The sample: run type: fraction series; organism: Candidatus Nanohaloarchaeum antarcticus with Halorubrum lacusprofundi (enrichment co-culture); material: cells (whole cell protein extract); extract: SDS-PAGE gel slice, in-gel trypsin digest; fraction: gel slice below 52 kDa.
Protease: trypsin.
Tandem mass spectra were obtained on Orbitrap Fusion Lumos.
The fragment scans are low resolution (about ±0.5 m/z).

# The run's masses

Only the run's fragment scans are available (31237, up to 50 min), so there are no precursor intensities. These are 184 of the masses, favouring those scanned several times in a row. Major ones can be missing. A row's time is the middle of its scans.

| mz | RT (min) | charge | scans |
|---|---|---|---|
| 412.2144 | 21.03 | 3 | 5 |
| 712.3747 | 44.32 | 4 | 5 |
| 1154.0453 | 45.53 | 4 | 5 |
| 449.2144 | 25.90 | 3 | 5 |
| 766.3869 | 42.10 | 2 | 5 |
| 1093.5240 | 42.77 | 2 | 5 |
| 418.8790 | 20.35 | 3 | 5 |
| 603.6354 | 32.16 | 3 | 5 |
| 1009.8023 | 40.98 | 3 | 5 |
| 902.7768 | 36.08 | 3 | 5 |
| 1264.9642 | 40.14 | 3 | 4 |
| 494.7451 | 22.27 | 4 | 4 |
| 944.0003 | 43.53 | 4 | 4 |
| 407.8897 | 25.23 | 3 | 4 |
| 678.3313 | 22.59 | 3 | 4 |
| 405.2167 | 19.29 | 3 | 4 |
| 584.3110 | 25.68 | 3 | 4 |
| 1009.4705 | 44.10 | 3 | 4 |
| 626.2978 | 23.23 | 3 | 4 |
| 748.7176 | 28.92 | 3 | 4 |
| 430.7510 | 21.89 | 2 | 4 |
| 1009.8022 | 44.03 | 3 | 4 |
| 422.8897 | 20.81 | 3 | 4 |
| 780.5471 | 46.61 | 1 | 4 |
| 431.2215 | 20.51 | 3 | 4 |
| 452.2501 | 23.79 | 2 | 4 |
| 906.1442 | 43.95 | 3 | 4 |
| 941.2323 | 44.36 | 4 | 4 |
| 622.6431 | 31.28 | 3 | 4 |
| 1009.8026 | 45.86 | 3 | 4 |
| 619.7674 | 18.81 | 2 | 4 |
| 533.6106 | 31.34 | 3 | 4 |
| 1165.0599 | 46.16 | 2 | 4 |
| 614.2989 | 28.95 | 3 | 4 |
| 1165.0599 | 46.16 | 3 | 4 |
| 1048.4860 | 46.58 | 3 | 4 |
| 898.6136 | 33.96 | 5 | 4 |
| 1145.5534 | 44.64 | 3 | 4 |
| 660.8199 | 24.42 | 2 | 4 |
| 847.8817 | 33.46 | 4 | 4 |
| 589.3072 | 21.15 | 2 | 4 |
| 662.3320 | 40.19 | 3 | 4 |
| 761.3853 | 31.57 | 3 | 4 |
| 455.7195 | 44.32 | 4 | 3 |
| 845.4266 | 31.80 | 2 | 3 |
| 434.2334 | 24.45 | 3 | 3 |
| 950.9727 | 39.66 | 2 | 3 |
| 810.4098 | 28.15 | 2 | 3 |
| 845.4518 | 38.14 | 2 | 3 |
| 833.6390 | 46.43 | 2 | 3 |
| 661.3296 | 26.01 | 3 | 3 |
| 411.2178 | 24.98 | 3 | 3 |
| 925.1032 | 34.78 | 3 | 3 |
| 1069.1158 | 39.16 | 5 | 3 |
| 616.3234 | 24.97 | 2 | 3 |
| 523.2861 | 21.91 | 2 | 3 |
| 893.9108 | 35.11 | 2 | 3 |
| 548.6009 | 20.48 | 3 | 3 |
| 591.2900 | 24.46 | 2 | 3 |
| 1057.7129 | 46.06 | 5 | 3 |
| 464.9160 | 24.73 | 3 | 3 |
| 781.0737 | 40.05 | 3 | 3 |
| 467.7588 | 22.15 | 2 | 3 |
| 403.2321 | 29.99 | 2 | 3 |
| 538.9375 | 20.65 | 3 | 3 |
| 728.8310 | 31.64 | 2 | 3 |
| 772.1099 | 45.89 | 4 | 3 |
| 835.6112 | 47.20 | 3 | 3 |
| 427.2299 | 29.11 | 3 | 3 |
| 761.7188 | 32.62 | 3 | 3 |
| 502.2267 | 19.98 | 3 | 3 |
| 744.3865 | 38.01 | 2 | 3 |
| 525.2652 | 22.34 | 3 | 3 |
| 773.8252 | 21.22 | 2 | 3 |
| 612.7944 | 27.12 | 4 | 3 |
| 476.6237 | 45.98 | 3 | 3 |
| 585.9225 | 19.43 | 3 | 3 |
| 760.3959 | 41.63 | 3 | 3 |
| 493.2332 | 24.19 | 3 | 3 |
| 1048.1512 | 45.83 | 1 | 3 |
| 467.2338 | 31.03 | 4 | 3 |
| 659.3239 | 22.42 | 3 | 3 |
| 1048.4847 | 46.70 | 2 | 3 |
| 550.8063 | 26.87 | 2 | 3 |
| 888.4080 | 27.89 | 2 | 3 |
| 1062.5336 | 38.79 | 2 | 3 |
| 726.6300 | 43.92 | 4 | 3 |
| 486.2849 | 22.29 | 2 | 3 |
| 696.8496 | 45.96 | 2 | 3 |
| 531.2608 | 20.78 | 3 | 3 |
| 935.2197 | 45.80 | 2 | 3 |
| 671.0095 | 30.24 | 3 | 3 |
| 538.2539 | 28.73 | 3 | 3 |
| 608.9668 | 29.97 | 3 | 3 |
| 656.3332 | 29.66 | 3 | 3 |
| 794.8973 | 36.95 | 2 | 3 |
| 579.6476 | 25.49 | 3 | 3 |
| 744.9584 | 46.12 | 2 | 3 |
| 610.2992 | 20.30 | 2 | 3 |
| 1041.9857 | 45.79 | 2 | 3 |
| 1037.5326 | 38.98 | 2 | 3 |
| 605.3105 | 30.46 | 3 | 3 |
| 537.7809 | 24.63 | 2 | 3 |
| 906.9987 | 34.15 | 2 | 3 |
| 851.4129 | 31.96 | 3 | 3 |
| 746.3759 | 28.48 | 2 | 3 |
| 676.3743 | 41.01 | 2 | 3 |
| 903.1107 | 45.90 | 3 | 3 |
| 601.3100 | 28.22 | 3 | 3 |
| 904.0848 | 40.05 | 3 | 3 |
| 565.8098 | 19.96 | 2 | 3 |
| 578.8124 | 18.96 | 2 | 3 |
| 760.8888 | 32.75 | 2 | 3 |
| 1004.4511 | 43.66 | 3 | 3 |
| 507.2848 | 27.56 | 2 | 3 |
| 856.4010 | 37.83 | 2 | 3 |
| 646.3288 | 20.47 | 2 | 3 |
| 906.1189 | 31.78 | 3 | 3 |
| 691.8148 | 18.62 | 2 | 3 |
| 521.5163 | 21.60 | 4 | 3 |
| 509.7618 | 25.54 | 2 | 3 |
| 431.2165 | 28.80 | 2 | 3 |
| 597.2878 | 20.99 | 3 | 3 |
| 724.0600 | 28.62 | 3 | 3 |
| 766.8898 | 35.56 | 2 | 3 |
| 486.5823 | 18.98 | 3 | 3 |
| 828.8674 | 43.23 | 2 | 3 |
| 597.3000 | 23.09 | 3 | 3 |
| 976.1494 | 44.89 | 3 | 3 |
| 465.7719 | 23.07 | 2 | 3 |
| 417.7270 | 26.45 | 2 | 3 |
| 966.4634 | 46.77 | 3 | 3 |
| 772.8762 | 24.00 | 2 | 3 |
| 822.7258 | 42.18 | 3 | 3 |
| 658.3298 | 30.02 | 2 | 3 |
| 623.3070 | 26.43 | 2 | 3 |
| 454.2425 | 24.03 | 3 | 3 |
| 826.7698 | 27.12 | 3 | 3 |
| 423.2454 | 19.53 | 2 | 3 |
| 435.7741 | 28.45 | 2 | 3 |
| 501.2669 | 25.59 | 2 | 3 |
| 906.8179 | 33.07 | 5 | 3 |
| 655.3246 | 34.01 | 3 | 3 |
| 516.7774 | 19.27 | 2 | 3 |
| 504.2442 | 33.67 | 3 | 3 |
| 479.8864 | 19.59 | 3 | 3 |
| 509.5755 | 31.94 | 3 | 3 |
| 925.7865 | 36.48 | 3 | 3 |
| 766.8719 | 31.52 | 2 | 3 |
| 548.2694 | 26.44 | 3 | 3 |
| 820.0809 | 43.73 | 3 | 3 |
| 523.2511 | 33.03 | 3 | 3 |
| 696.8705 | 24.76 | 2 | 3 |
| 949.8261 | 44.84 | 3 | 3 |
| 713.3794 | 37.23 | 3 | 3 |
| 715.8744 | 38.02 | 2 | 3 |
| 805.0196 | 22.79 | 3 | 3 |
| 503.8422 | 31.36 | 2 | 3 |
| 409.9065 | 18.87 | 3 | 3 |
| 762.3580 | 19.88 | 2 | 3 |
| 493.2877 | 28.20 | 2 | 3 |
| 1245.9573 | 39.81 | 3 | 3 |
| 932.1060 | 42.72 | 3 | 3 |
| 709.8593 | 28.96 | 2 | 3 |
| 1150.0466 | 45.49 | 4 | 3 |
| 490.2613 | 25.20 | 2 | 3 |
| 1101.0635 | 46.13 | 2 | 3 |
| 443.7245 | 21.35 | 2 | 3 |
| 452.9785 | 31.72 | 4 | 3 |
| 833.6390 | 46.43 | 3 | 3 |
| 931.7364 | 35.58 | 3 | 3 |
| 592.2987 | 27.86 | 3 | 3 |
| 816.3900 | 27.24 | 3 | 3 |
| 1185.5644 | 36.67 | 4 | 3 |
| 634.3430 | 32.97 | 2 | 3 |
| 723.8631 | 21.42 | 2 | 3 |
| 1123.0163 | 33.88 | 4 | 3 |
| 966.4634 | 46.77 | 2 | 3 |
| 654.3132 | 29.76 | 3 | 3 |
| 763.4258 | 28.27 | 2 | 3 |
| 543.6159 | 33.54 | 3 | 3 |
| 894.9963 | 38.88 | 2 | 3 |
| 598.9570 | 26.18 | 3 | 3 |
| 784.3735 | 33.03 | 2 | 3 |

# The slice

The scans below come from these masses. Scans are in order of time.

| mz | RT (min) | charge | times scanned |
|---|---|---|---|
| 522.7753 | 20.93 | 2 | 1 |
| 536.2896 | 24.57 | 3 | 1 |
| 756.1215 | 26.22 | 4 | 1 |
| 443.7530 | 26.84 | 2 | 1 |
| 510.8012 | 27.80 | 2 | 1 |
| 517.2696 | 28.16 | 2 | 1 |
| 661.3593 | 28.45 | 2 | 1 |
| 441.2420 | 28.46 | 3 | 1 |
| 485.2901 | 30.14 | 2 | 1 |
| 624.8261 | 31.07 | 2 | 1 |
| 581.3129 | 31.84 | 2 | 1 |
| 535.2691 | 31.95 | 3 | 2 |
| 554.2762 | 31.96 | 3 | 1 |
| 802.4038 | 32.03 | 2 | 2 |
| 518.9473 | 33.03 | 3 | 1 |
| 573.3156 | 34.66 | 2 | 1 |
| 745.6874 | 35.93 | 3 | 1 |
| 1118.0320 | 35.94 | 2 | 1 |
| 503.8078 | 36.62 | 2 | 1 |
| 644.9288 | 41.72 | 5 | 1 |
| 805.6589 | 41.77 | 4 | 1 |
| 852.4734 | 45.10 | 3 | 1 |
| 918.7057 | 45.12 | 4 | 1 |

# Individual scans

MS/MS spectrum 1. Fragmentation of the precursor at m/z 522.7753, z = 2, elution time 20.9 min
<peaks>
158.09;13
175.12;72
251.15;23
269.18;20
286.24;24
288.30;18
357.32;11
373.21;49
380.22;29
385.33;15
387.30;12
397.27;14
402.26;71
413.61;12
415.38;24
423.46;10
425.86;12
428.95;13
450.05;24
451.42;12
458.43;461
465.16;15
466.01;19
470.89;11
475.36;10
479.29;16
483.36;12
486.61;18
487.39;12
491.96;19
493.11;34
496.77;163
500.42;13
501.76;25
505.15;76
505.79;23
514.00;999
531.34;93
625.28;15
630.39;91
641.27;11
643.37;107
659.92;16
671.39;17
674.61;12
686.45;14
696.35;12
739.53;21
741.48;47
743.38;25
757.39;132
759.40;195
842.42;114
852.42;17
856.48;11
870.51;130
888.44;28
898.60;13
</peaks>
Assignment: EREVENIR
ID confidence: 99%
Assigned peaks:
y1 175.12
y3 402.26
y4 531.34
y5 630.39
y6 759.40
y6^2+ 380.22
y7^2+ 458.43
b2 286.24
b3 415.38
b5 643.37
b6 757.39
b7 870.51
y6-H2O 741.48
a7 842.42
prec-H2O^2+ 514.00

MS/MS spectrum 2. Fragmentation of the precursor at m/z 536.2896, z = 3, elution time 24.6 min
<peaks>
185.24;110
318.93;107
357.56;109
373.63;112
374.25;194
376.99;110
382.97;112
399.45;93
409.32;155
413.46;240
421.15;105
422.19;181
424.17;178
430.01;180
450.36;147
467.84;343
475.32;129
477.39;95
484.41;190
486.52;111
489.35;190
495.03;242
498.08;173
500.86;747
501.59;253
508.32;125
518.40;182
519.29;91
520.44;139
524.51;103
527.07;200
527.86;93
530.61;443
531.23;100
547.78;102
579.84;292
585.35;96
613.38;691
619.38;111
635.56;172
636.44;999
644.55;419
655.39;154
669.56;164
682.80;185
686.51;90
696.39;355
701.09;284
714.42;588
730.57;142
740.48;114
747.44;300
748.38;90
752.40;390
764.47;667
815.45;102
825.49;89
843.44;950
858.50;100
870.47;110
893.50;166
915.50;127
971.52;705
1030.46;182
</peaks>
Assignment: LRDVETEQVSFRK
ID confidence: 99%
Assigned peaks:
y3 450.36
y5 636.44
y5^2+ 318.93
y6 764.47
y6^2+ 382.97
y7 893.50
y8^2+ 498.08
y11^2+ 669.56
y12^2+ 747.44
b4 484.41
b5 613.38
b6 714.42
b7 843.44
b7^2+ 422.19
b8 971.52
b8^2+ 486.52
y5-NH3 619.38
b6-H2O 696.39
b7-H2O 825.49
b8-H2O^2+ 477.39
a5 585.35
prec-H2O^3+ 530.61

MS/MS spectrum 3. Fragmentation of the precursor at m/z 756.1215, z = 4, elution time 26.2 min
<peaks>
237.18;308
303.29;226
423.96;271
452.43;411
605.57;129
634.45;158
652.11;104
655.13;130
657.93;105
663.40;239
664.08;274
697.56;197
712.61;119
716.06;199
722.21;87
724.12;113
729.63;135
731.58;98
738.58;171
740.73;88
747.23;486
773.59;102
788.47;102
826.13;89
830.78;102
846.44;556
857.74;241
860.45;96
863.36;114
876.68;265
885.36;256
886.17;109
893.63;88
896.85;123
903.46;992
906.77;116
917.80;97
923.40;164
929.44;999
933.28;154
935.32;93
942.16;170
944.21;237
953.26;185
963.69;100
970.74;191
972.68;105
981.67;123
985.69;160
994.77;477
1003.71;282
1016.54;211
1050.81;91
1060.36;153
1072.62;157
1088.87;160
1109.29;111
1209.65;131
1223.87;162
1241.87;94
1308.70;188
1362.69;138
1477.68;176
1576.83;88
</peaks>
Assignment: VHPNKNDAGYIVHVN[Deamidated]GSTTIGPDESDKR
ID confidence: 70%
Assigned peaks:
y2 303.29
y5 634.45
y7 846.44
y7^2+ 423.96
y8 903.46
y8^2+ 452.43
y9 1016.54
y13 1362.69
y14 1477.68
y15 1576.83
y16^2+ 857.74
y18^2+ 963.69
y21^2+ 1109.29
y23^2+ 1223.87
y25^3+ 896.85
y26^3+ 929.44
b2 237.18
b11 1209.65
b11^2+ 605.57
b12 1308.70
b12^2+ 655.13
b15^2+ 830.78
b18^2+ 953.26
b19^2+ 1003.71
b20^2+ 1060.36
b21^2+ 1088.87
b17-H2O^2+ 893.63
b19-H2O^2+ 994.77

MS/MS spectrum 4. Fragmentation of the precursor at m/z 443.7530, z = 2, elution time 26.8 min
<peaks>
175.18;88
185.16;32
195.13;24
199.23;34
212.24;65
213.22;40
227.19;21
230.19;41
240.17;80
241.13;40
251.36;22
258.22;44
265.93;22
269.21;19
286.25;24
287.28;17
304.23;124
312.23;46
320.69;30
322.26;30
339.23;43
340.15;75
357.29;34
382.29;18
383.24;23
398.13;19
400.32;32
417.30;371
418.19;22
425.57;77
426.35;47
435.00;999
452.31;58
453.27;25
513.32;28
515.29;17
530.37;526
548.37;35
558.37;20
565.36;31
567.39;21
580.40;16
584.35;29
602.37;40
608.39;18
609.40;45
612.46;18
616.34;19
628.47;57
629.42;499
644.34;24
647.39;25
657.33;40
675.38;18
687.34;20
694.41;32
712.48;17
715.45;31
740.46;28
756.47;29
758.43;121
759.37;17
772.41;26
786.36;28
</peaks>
Assignment: QEVLLER
ID confidence: 95%
Assigned peaks:
y1 175.18
y2 304.23
y3 417.30
y4 530.37
y5 629.42
y6 758.43
b2 258.22
b3 357.29
b6 712.48
y2-H2O 286.25
y3-NH3 400.32
y4-NH3 513.32
y6-H2O 740.46
b2-H2O 240.17
b3-H2O 339.23
b3-NH3 340.15
b4-H2O 452.31
b5-H2O 565.36
b6-H2O 694.41
a2 230.19
prec-H2O^2+ 435.00
y3 iso1 418.19
y6 iso1 759.37

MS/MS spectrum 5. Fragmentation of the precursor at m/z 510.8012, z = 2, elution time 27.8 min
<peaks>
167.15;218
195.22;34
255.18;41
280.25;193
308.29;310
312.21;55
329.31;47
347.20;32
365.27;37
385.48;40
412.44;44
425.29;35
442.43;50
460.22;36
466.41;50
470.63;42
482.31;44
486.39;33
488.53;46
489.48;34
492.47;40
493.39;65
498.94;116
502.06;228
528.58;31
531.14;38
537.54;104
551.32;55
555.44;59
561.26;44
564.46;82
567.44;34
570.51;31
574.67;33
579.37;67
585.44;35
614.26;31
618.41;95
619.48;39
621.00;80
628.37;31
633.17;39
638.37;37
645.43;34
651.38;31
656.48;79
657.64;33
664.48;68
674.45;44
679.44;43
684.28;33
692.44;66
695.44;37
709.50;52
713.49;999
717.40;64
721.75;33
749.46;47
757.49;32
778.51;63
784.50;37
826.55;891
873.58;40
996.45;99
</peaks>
Assignment: H[Carbamidomethyl]LGTILGPR
ID confidence: 60%
Other candidates: [Carbamidomethyl]-HLGTILGPR (confidence 30%)
Positional isomers that this scan does not fully resolve.
Assigned peaks under the best match:
y3 329.31
y4 442.43
y5 555.44
y6 656.48
y7 713.49
y8 826.55
b2 308.29
b3 365.27
b4 466.41
b5 579.37
b6 692.44
b7 749.46
y2-NH3 255.18
y3-NH3 312.21
y4-NH3 425.29
y6-H2O 638.37
y7-H2O 695.44
b3-H2O 347.20
b6-H2O 674.45
a1 167.15
a2 280.25
a6 664.48
prec-H2O^2+ 502.06
y6 iso1 657.64

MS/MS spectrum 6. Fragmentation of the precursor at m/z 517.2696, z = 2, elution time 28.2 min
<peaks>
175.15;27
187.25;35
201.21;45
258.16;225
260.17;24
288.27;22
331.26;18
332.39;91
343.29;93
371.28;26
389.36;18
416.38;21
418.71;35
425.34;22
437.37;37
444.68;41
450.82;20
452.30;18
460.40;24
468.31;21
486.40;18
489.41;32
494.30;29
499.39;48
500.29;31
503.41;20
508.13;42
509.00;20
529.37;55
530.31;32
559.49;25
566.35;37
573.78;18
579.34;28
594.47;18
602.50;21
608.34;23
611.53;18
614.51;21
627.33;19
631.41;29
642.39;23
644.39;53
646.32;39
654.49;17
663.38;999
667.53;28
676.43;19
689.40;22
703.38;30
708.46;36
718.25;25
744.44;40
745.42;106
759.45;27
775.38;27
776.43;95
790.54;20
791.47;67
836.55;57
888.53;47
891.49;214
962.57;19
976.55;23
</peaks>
Assignment: AADIPEYVR
ID confidence: 99%
Assigned peaks:
y1 175.15
y3 437.37
y4 566.35
y5 663.38
y5^2+ 332.39
y6 776.43
y7 891.49
b3 258.16
b4 371.28
b5 468.31
y5-NH3 646.32
y6-NH3 759.45
b6-H2O 579.34
a4 343.29

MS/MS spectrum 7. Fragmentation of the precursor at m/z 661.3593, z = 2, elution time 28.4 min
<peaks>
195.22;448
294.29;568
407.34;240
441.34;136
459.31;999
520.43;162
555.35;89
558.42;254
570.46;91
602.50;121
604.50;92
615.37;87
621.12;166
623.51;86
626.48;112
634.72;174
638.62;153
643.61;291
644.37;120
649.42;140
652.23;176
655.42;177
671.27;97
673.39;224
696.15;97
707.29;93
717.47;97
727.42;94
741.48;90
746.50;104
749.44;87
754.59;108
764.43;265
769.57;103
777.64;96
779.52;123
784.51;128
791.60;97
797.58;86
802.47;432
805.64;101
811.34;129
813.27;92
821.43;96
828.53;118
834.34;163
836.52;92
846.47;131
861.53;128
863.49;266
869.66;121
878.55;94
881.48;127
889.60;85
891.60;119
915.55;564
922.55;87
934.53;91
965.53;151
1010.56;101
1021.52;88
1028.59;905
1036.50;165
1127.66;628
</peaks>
Assignment: GHVLLEDVPGTGK
ID confidence: 99%
Assigned peaks:
y5 459.31
y6 558.42
y7 673.39
y8 802.47
y9 915.55
y10 1028.59
y11 1127.66
b2 195.22
b3 294.29
b4 407.34
b5 520.43
b6 649.42
b7 764.43
b8 863.49
y5-H2O 441.34
y7-H2O 655.42
b7-H2O 746.50

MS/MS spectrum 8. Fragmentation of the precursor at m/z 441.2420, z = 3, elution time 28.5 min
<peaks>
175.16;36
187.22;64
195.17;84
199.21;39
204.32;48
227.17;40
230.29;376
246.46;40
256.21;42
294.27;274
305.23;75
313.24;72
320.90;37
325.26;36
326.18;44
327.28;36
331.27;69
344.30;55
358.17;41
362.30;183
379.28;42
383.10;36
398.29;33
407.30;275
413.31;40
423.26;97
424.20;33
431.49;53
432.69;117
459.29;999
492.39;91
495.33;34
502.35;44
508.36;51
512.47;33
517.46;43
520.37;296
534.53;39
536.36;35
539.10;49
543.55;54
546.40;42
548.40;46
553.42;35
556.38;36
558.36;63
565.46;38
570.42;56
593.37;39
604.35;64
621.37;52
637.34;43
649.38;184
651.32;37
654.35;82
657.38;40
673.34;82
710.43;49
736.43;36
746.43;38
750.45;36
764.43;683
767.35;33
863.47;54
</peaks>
The same neutral mass as scan 7, in a different charge state and at about the same time. The peaks in common include that scan's b4, b5, b6, b7, b8, y5, y6 and y7.
Assignment: GHVLLEDVPGTGK
ID confidence: 99%
Assigned peaks:
y3 305.23
y4 362.30
y5 459.29
y5^2+ 230.29
y6 558.36
y7 673.34
b2 195.17
b3 294.27
b4 407.30
b5 520.37
b6 649.38
b6^2+ 325.26
b7 764.43
b8 863.47
b8^2+ 432.69
b5-H2O 502.35
b7-H2O 746.43
b8-H2O^2+ 423.26
a5 492.39

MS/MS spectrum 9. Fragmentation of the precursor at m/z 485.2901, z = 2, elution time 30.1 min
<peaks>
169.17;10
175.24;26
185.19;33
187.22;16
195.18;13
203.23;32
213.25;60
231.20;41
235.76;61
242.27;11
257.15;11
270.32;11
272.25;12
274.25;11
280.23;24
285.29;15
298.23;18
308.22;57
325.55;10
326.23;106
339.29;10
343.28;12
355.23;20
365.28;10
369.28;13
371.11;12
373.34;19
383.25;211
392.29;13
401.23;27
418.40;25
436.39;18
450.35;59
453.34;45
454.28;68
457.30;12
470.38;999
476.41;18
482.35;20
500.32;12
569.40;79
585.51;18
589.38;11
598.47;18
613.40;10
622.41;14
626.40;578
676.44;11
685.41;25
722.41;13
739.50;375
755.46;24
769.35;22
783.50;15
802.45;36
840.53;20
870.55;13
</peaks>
Assignment: ETLGVPVVR
ID confidence: 99%
Assigned peaks:
y1 175.24
y4 470.38
y4^2+ 235.76
y6 626.40
y7 739.50
y8 840.53
b2 231.20
b4 401.23
y3-H2O 355.23
y4-NH3 453.34
b2-H2O 213.25
b3-H2O 326.23
b4-H2O 383.25
b5-H2O 482.35
a2 203.23

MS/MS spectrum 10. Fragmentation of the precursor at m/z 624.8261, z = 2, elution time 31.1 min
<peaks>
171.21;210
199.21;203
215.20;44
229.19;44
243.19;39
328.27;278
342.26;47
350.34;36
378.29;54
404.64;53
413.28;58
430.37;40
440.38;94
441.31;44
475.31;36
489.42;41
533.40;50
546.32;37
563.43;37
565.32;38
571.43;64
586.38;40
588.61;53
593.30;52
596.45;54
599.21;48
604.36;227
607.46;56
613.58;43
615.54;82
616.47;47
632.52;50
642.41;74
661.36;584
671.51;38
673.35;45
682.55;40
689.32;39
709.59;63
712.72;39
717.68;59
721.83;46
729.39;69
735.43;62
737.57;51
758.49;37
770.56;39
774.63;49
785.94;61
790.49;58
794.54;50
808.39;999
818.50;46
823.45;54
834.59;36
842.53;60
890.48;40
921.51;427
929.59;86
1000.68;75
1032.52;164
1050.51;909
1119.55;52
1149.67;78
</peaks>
Assignment: VVEIFGPESSGK
ID confidence: 99%
Assigned peaks:
y4 378.29
y6 604.36
y7 661.36
y8 808.39
y9 921.51
y10 1050.51
y11 1149.67
b2 199.21
b3 328.27
b4 441.31
y6-H2O 586.38
y8-H2O 790.49
y10-H2O 1032.52
a2 171.21
a4 413.28
prec-H2O^2+ 615.54

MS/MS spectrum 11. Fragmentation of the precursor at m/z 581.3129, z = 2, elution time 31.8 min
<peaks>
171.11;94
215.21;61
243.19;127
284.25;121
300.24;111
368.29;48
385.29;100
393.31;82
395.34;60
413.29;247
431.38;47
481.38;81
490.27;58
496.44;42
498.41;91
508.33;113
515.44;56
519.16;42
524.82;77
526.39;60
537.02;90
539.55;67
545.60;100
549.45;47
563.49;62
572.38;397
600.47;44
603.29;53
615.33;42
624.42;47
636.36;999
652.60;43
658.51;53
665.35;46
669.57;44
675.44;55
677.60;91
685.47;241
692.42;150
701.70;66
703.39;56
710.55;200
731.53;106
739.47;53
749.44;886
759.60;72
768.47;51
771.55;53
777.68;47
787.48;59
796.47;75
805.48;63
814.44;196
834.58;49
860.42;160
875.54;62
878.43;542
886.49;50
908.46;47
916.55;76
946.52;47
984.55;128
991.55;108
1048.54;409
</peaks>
Assignment: LGLELGADM[Oxidation]VK
ID confidence: 99%
Assigned peaks:
y3 393.31
y4 508.33
y6 636.36
y7 749.44
y8 878.43
y9 991.55
y9^2+ 496.44
y10 1048.54
y10^2+ 524.82
b2 171.11
b3 284.25
b4 413.29
b5 526.39
b9 916.55
y4-H2O 490.27
y8-H2O 860.42
b4-H2O 395.34
a4 385.29
a5 498.41
prec-H2O^2+ 572.38

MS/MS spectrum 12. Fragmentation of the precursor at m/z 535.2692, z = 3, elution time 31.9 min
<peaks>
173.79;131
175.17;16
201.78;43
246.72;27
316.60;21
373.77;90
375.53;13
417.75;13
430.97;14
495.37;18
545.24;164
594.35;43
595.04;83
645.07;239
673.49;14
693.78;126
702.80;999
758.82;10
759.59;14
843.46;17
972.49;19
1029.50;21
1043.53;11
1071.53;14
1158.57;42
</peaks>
Assignment: SLDTVVEDVRDEAR
ID confidence: 99%
Assigned peaks:
y9^2+ 545.24
y10^2+ 594.35
y11^2+ 645.07
y12^2+ 702.80
b3 316.60
y12-H2O^2+ 693.78

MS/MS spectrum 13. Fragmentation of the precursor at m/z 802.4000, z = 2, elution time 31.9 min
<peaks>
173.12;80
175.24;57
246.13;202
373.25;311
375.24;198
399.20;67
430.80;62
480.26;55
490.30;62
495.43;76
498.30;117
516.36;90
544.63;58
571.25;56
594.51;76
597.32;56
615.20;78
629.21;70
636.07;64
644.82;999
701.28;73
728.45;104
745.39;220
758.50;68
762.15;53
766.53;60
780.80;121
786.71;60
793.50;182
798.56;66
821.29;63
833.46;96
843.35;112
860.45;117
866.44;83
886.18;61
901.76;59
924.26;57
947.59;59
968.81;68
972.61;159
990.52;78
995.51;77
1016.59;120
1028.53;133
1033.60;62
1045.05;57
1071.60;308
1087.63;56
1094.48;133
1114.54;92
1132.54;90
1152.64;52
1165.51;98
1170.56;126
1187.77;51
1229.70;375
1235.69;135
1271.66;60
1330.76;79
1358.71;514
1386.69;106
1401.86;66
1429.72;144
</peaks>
Assignment: SLDTVVEDVRDEAR
ID confidence: 99%
Assigned peaks:
y1 175.24
y2 246.13
y3 375.24
y4 490.30
y6 745.39
y7 860.45
y7^2+ 430.80
y8^2+ 495.43
y10 1187.77
y10^2+ 594.51
y11^2+ 644.82
b5 516.36
b10 1114.54
b11 1229.70
b12 1358.71
b13 1429.72
y6-NH3 728.45
y7-NH3 843.35
y9-NH3 1071.60
y10-NH3 1170.56
y11-NH3 1271.66
y12-NH3 1386.69
b4-H2O 399.20
b5-H2O 498.30
b6-H2O 597.32
a2 173.12
a12 1330.76
prec-H2O^2+ 793.50

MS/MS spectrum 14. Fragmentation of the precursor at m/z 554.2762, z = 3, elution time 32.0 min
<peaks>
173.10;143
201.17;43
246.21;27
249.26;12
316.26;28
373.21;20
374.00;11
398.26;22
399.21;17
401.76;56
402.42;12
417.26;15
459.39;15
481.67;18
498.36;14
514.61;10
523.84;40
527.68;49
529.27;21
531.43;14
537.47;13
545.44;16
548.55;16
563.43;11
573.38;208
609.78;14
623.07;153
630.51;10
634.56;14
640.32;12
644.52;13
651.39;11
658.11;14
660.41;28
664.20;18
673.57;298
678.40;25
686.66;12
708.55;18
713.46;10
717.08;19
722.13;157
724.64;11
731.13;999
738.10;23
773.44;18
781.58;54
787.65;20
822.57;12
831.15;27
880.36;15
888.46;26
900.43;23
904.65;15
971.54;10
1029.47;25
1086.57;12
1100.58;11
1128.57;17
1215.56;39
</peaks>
Assignment: SLDTVVEDVRD[Carbamidomethyl]EAR
ID confidence: 40%
Other candidates: SLDTVVEDVRDE[Carbamidomethyl]AR (confidence 30%); SLDTVVED[Carbamidomethyl]VRDEAR (confidence 5%)
Positional isomers that this scan does not fully resolve.
Assigned peaks under the best match:
y2 246.21
y6^2+ 401.76
y8^2+ 523.84
y9^2+ 573.38
y10^2+ 623.07
y11^2+ 673.57
y12^2+ 731.13
y13^2+ 787.65
b2 201.17
b3 316.26
y4-H2O 529.27
y7-NH3 900.43
y8-NH3 1029.47
y12-H2O^2+ 722.13
a2 173.10

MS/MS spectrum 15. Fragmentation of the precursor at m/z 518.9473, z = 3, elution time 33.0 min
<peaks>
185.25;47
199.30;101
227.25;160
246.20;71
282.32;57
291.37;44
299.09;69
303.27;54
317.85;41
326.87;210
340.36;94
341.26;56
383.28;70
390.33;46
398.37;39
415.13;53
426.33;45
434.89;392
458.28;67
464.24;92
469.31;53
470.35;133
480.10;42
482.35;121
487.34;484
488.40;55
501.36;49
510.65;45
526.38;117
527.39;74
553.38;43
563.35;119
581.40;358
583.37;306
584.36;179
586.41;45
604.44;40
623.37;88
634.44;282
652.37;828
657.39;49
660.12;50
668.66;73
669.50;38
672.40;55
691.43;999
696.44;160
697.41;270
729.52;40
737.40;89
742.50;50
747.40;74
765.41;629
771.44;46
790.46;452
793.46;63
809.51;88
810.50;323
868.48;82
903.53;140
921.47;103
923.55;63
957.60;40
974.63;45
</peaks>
Assignment: HGDATVALVGFPSVGK
ID confidence: 99%
Assigned peaks:
y3 303.27
y4 390.33
y5 487.34
y6 634.44
y7 691.43
y8 790.46
y9 903.53
y10 974.63
y13^2+ 623.37
b5 482.35
b6 581.40
b7 652.37
b7^2+ 326.87
b8 765.41
b8^2+ 383.28
b10 921.47
b12^2+ 583.37
y5-H2O 469.31
y5-NH3 470.35
y10-NH3 957.60
b5-H2O 464.24
b6-H2O 563.35
b8-H2O 747.40
y5 iso1 488.40

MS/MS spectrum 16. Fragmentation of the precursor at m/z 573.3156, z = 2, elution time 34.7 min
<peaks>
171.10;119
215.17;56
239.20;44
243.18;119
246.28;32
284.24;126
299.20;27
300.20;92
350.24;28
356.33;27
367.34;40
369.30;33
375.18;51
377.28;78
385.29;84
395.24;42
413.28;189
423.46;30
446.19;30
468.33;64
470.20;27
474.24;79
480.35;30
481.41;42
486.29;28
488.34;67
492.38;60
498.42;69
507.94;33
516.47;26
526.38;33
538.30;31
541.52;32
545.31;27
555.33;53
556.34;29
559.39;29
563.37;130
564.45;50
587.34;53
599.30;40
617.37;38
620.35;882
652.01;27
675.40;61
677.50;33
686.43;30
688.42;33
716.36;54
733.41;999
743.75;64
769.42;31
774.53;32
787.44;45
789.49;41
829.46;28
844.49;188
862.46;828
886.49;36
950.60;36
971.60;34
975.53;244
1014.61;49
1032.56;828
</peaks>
Compared with scan 11, this peptide measures about 15.99 Da lighter. The peaks in common include scan 11's b2, b3, b4 and b5. Moved by the same mass: that scan's y3 to 377.28, y4 to 492.38, y6 to 620.35, y7 to 733.41, y8 to 862.46.
Assignment: LGLELGADMVK
ID confidence: 99%
Assigned peaks:
y2 246.28
y3 377.28
y4 492.38
y5 563.37
y6 620.35
y7 733.41
y8 862.46
y9 975.53
y9^2+ 488.34
y10 1032.56
b2 171.10
b3 284.24
b4 413.28
b5 526.38
b8 769.42
y4-H2O 474.24
y5-H2O 545.31
y7-NH3 716.36
y8-H2O 844.49
y10-H2O 1014.61
b4-H2O 395.24
a4 385.29
a10 971.60

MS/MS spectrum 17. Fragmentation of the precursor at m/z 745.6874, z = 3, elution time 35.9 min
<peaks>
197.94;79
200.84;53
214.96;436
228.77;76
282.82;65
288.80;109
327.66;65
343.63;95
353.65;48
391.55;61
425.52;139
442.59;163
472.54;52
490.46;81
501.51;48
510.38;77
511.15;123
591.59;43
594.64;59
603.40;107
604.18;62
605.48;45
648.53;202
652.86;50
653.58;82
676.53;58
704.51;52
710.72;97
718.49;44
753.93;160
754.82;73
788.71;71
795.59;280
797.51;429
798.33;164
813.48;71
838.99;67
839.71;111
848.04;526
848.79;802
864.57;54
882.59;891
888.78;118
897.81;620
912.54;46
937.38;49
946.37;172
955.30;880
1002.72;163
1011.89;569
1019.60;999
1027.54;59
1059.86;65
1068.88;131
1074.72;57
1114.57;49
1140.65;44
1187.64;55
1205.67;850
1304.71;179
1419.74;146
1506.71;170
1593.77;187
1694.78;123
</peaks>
Assignment: VNLDVTSSDVWHSFGSSELR
ID confidence: 90%
Assigned peaks:
y5 591.59
y6 648.53
y7 795.59
y8 882.59
y9 1019.60
y9^2+ 510.38
y10 1205.67
y10^2+ 603.40
y11 1304.71
y11^2+ 652.86
y12 1419.74
y12^2+ 710.72
y13 1506.71
y13^2+ 753.93
y14 1593.77
y14^2+ 797.51
y15 1694.78
y15^2+ 848.04
y16^2+ 897.81
y17^2+ 955.30
y18^2+ 1011.89
y19^2+ 1068.88
y8-H2O 864.57
y10-H2O 1187.64
y15-H2O^2+ 838.99
y16-H2O^2+ 888.78
y17-H2O^2+ or y17-NH3^2+ 946.37
y18-H2O^2+ or y9-NH3 1002.72

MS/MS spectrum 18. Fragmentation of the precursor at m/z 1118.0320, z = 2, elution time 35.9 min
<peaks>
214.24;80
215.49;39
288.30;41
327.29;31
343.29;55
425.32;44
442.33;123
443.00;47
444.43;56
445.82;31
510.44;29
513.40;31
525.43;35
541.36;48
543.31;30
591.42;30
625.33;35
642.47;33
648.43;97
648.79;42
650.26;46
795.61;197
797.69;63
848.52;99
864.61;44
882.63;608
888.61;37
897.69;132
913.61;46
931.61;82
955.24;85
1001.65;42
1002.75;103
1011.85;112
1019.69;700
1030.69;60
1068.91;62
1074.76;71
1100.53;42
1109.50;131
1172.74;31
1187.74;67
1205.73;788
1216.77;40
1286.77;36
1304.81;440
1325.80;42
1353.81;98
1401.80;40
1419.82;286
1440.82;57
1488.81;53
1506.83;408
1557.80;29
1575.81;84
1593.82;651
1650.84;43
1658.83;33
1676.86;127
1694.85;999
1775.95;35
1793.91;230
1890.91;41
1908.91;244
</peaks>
The same neutral mass as scan 17, at another charge and at about the same time. Shared peaks include that scan's y12, y13, y14, y14^2+, y15, y16^2+, y17^2+ and y18^2+.
Assignment: VNLDVTSSDVWHSFGSSELR
ID confidence: 99%
Assigned peaks:
y2 288.30
y5 591.42
y6 648.43
y7 795.61
y8 882.63
y9 1019.69
y10 1205.73
y11 1304.81
y12 1419.82
y13 1506.83
y14 1593.82
y14^2+ 797.69
y15 1694.85
y16 1793.91
y16^2+ 897.69
y17 1908.91
y17^2+ 955.24
y18^2+ 1011.85
b2 214.24
b3 327.29
b4 442.33
b5 541.36
b6 642.47
b9 931.61
b10 1030.69
b11 1216.77
b12 1353.81
b13 1440.82
y8-H2O 864.61
y9-H2O 1001.65
y10-H2O 1187.74
y11-H2O 1286.77
y12-H2O 1401.80
y13-H2O 1488.81
y14-H2O 1575.81
y15-H2O 1676.86
y16-H2O 1775.95
y16-H2O^2+ 888.61
y17-H2O 1890.91
b4-NH3 425.32
b6-NH3 625.33
b9-H2O 913.61
a5 513.40
a12 1325.80
prec-H2O^2+ 1109.50

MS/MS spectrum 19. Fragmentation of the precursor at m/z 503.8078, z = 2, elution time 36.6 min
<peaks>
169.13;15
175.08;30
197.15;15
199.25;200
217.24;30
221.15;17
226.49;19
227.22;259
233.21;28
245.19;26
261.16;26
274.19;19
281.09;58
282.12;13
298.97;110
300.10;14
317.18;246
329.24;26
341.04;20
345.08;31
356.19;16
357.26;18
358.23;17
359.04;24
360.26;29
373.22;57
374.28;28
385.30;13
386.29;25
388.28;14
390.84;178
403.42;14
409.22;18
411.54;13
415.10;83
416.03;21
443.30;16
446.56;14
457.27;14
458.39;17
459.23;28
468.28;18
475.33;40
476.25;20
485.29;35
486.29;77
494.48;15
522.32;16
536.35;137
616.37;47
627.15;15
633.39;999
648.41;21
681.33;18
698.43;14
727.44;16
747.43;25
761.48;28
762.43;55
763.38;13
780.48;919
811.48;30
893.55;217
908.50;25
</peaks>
Assignment: ILFPYVVR
ID confidence: 99%
Assigned peaks:
y1 175.08
y3 373.22
y4 536.35
y5 633.39
y5^2+ 317.18
y6 780.48
y6^2+ 390.84
y7 893.55
b2 227.22
b3 374.28
y6-H2O 762.43
a2 199.25
y6-H2O iso1 763.38

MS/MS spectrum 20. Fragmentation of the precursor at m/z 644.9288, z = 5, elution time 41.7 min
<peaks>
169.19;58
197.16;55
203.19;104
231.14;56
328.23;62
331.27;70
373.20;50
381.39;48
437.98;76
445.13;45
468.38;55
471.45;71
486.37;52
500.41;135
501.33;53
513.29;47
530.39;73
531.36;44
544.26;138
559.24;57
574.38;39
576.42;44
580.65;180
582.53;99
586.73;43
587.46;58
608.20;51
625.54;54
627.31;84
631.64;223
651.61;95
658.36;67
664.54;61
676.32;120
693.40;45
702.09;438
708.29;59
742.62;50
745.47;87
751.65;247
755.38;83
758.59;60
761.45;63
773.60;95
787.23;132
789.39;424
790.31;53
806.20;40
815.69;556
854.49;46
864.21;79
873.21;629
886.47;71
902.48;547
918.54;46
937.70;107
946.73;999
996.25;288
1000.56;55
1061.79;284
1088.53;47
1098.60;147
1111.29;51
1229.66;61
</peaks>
Assignment: FFEHDLIPVMVFDGAVTELKADEVADRR via the M+1 peak
ID confidence: 99%
Assigned peaks:
y2 331.27
y6 745.47
y6^2+ 373.20
y9^2+ 530.39
y11^2+ 651.61
y12^2+ 702.09
y13^2+ 751.65
y14^2+ 787.23
y15^2+ 815.69
y16^2+ 873.21
y16^3+ 582.53
y17^2+ 946.73
y17^3+ 631.64
y18^2+ 996.25
y19^2+ 1061.79
y20^2+ 1111.29
y21^3+ 773.60
b5 676.32
b6 789.39
b7 902.48
b8^2+ 500.41
b9 1098.60
b10 1229.66
y17-H2O^2+ 937.70
y15^3+ or b4-NH3 544.26
b6 iso1 790.31

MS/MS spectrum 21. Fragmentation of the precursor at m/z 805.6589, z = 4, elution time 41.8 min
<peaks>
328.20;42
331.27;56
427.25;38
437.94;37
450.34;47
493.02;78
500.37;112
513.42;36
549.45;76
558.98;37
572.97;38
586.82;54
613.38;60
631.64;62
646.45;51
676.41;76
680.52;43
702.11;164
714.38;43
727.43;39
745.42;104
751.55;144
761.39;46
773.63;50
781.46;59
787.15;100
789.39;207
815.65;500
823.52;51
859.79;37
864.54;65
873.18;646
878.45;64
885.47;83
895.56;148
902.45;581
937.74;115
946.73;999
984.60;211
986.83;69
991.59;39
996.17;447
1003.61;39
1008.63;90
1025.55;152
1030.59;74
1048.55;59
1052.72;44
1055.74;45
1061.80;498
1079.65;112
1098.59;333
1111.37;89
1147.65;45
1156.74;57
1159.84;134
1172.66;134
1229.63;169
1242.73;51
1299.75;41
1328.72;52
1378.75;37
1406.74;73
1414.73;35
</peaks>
Assignment: FFEHDLIPVMVFDGAVTELKADEVADRR
ID confidence: 99%
Assigned peaks:
y2 331.27
y6 745.42
y10 1172.66
y10^2+ 586.82
y13^2+ 751.55
y14^2+ 787.15
y15^2+ 815.65
y16^2+ 873.18
y17^2+ 946.73
y18^2+ 996.17
y19^2+ 1061.80
y20^2+ 1111.37
y21^2+ 1159.84
b5 676.41
b6 789.39
b7 902.45
b9 1098.59
b10 1229.63
b11 1328.72
y6-H2O 727.43
y17-H2O^2+ 937.74
b7-NH3 885.47
b25-H2O^2+ 1378.75
a6 761.39
b8^2+ or y4-NH3 500.37
y12^2+ or y19-H2O^3+ 702.11

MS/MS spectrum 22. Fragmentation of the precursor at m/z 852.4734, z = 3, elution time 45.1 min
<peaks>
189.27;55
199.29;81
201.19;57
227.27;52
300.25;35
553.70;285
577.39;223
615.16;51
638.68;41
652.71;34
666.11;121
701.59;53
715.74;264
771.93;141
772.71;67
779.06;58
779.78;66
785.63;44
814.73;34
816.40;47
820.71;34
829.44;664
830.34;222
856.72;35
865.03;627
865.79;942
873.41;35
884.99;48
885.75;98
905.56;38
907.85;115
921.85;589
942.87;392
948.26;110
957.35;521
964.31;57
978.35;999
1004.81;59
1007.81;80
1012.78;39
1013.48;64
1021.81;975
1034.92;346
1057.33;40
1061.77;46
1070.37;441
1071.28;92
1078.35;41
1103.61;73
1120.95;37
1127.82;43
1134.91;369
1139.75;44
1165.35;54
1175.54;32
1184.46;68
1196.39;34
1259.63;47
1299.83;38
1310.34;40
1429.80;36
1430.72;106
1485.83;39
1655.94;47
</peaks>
Assignment: LLPPLTIEREHADAVIDALAEVIG
ID confidence: 75%
Assigned peaks:
y2 189.27
y22^2+ 1165.35
b2 227.27
b11 1299.83
b13 1485.83
b14^2+ 779.06
b15 1655.94
b16^2+ 884.99
b17^2+ 942.87
b18^2+ 978.35
b19^2+ 1034.92
b21^2+ 1134.91
b22^2+ 1184.46
a2 199.29
b20^2+ or y11 1070.37

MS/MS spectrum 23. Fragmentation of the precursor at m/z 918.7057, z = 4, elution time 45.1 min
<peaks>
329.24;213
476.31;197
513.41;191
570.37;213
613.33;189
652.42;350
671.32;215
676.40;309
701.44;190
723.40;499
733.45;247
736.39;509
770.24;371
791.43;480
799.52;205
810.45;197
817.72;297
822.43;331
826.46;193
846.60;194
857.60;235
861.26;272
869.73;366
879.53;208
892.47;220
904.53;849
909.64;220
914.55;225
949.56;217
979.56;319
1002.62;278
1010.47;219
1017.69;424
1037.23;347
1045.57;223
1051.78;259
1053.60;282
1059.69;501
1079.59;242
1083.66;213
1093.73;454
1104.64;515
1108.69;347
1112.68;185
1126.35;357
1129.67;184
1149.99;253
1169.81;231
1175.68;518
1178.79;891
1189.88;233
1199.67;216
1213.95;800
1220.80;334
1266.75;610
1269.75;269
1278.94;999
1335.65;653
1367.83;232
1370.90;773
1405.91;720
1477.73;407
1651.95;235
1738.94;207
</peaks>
Assignment: AAQDAGSFLAAIEAGLIDEDHVAADLGEVVAGEHPGR
ID confidence: 99%
Assigned peaks:
y3 329.24
y6 652.42
y7 723.40
y8 822.43
y12 1220.80
y13 1335.65
y15 1477.73
y17^2+ 857.60
y19^2+ 979.56
y20^2+ 1037.23
y21^2+ 1093.73
y22^2+ 1149.99
y23^2+ 1178.79
y24^2+ 1213.95
y25^2+ 1278.94
y27^2+ 1370.90
y31^3+ 1053.60
y25-H2O^2+ 1269.75
y9-NH3 or a10 904.53

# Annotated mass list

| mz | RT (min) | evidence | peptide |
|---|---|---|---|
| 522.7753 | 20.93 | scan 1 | EREVENIR |
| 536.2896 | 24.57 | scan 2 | LRDVETEQVSFRK |
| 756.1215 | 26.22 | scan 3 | VHPNKNDAGYIVHVN[Deamidated]GSTTIGPDESDKR (uncertain) |
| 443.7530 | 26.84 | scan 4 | QEVLLER |
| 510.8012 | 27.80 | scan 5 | H[Carbamidomethyl]LGTILGPR (site uncertain) |
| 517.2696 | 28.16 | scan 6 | AADIPEYVR |
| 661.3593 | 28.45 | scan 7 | GHVLLEDVPGTGK |
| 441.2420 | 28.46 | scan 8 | GHVLLEDVPGTGK |
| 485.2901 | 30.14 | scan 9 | ETLGVPVVR |
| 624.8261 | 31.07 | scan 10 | VVEIFGPESSGK |
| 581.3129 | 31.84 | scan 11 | LGLELGADM[Oxidation]VK |
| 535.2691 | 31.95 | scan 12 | SLDTVVEDVRDEAR |
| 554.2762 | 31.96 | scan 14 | SLDTVVEDVRD[Carbamidomethyl]EAR (only a guess) |
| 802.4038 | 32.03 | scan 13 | SLDTVVEDVRDEAR |
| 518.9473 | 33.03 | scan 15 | HGDATVALVGFPSVGK |
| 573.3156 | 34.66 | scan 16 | LGLELGADMVK |
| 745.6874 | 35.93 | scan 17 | VNLDVTSSDVWHSFGSSELR |
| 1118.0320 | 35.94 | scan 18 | VNLDVTSSDVWHSFGSSELR |
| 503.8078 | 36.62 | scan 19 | ILFPYVVR |
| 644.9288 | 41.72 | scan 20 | FFEHDLIPVMVFDGAVTELKADEVADRR via the M+1 peak |
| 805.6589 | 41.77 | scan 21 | FFEHDLIPVMVFDGAVTELKADEVADRR |
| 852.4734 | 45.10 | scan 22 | LLPPLTIEREHADAVIDALAEVIG (uncertain) |
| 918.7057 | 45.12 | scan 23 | AAQDAGSFLAAIEAGLIDEDHVAADLGEVVAGEHPGR |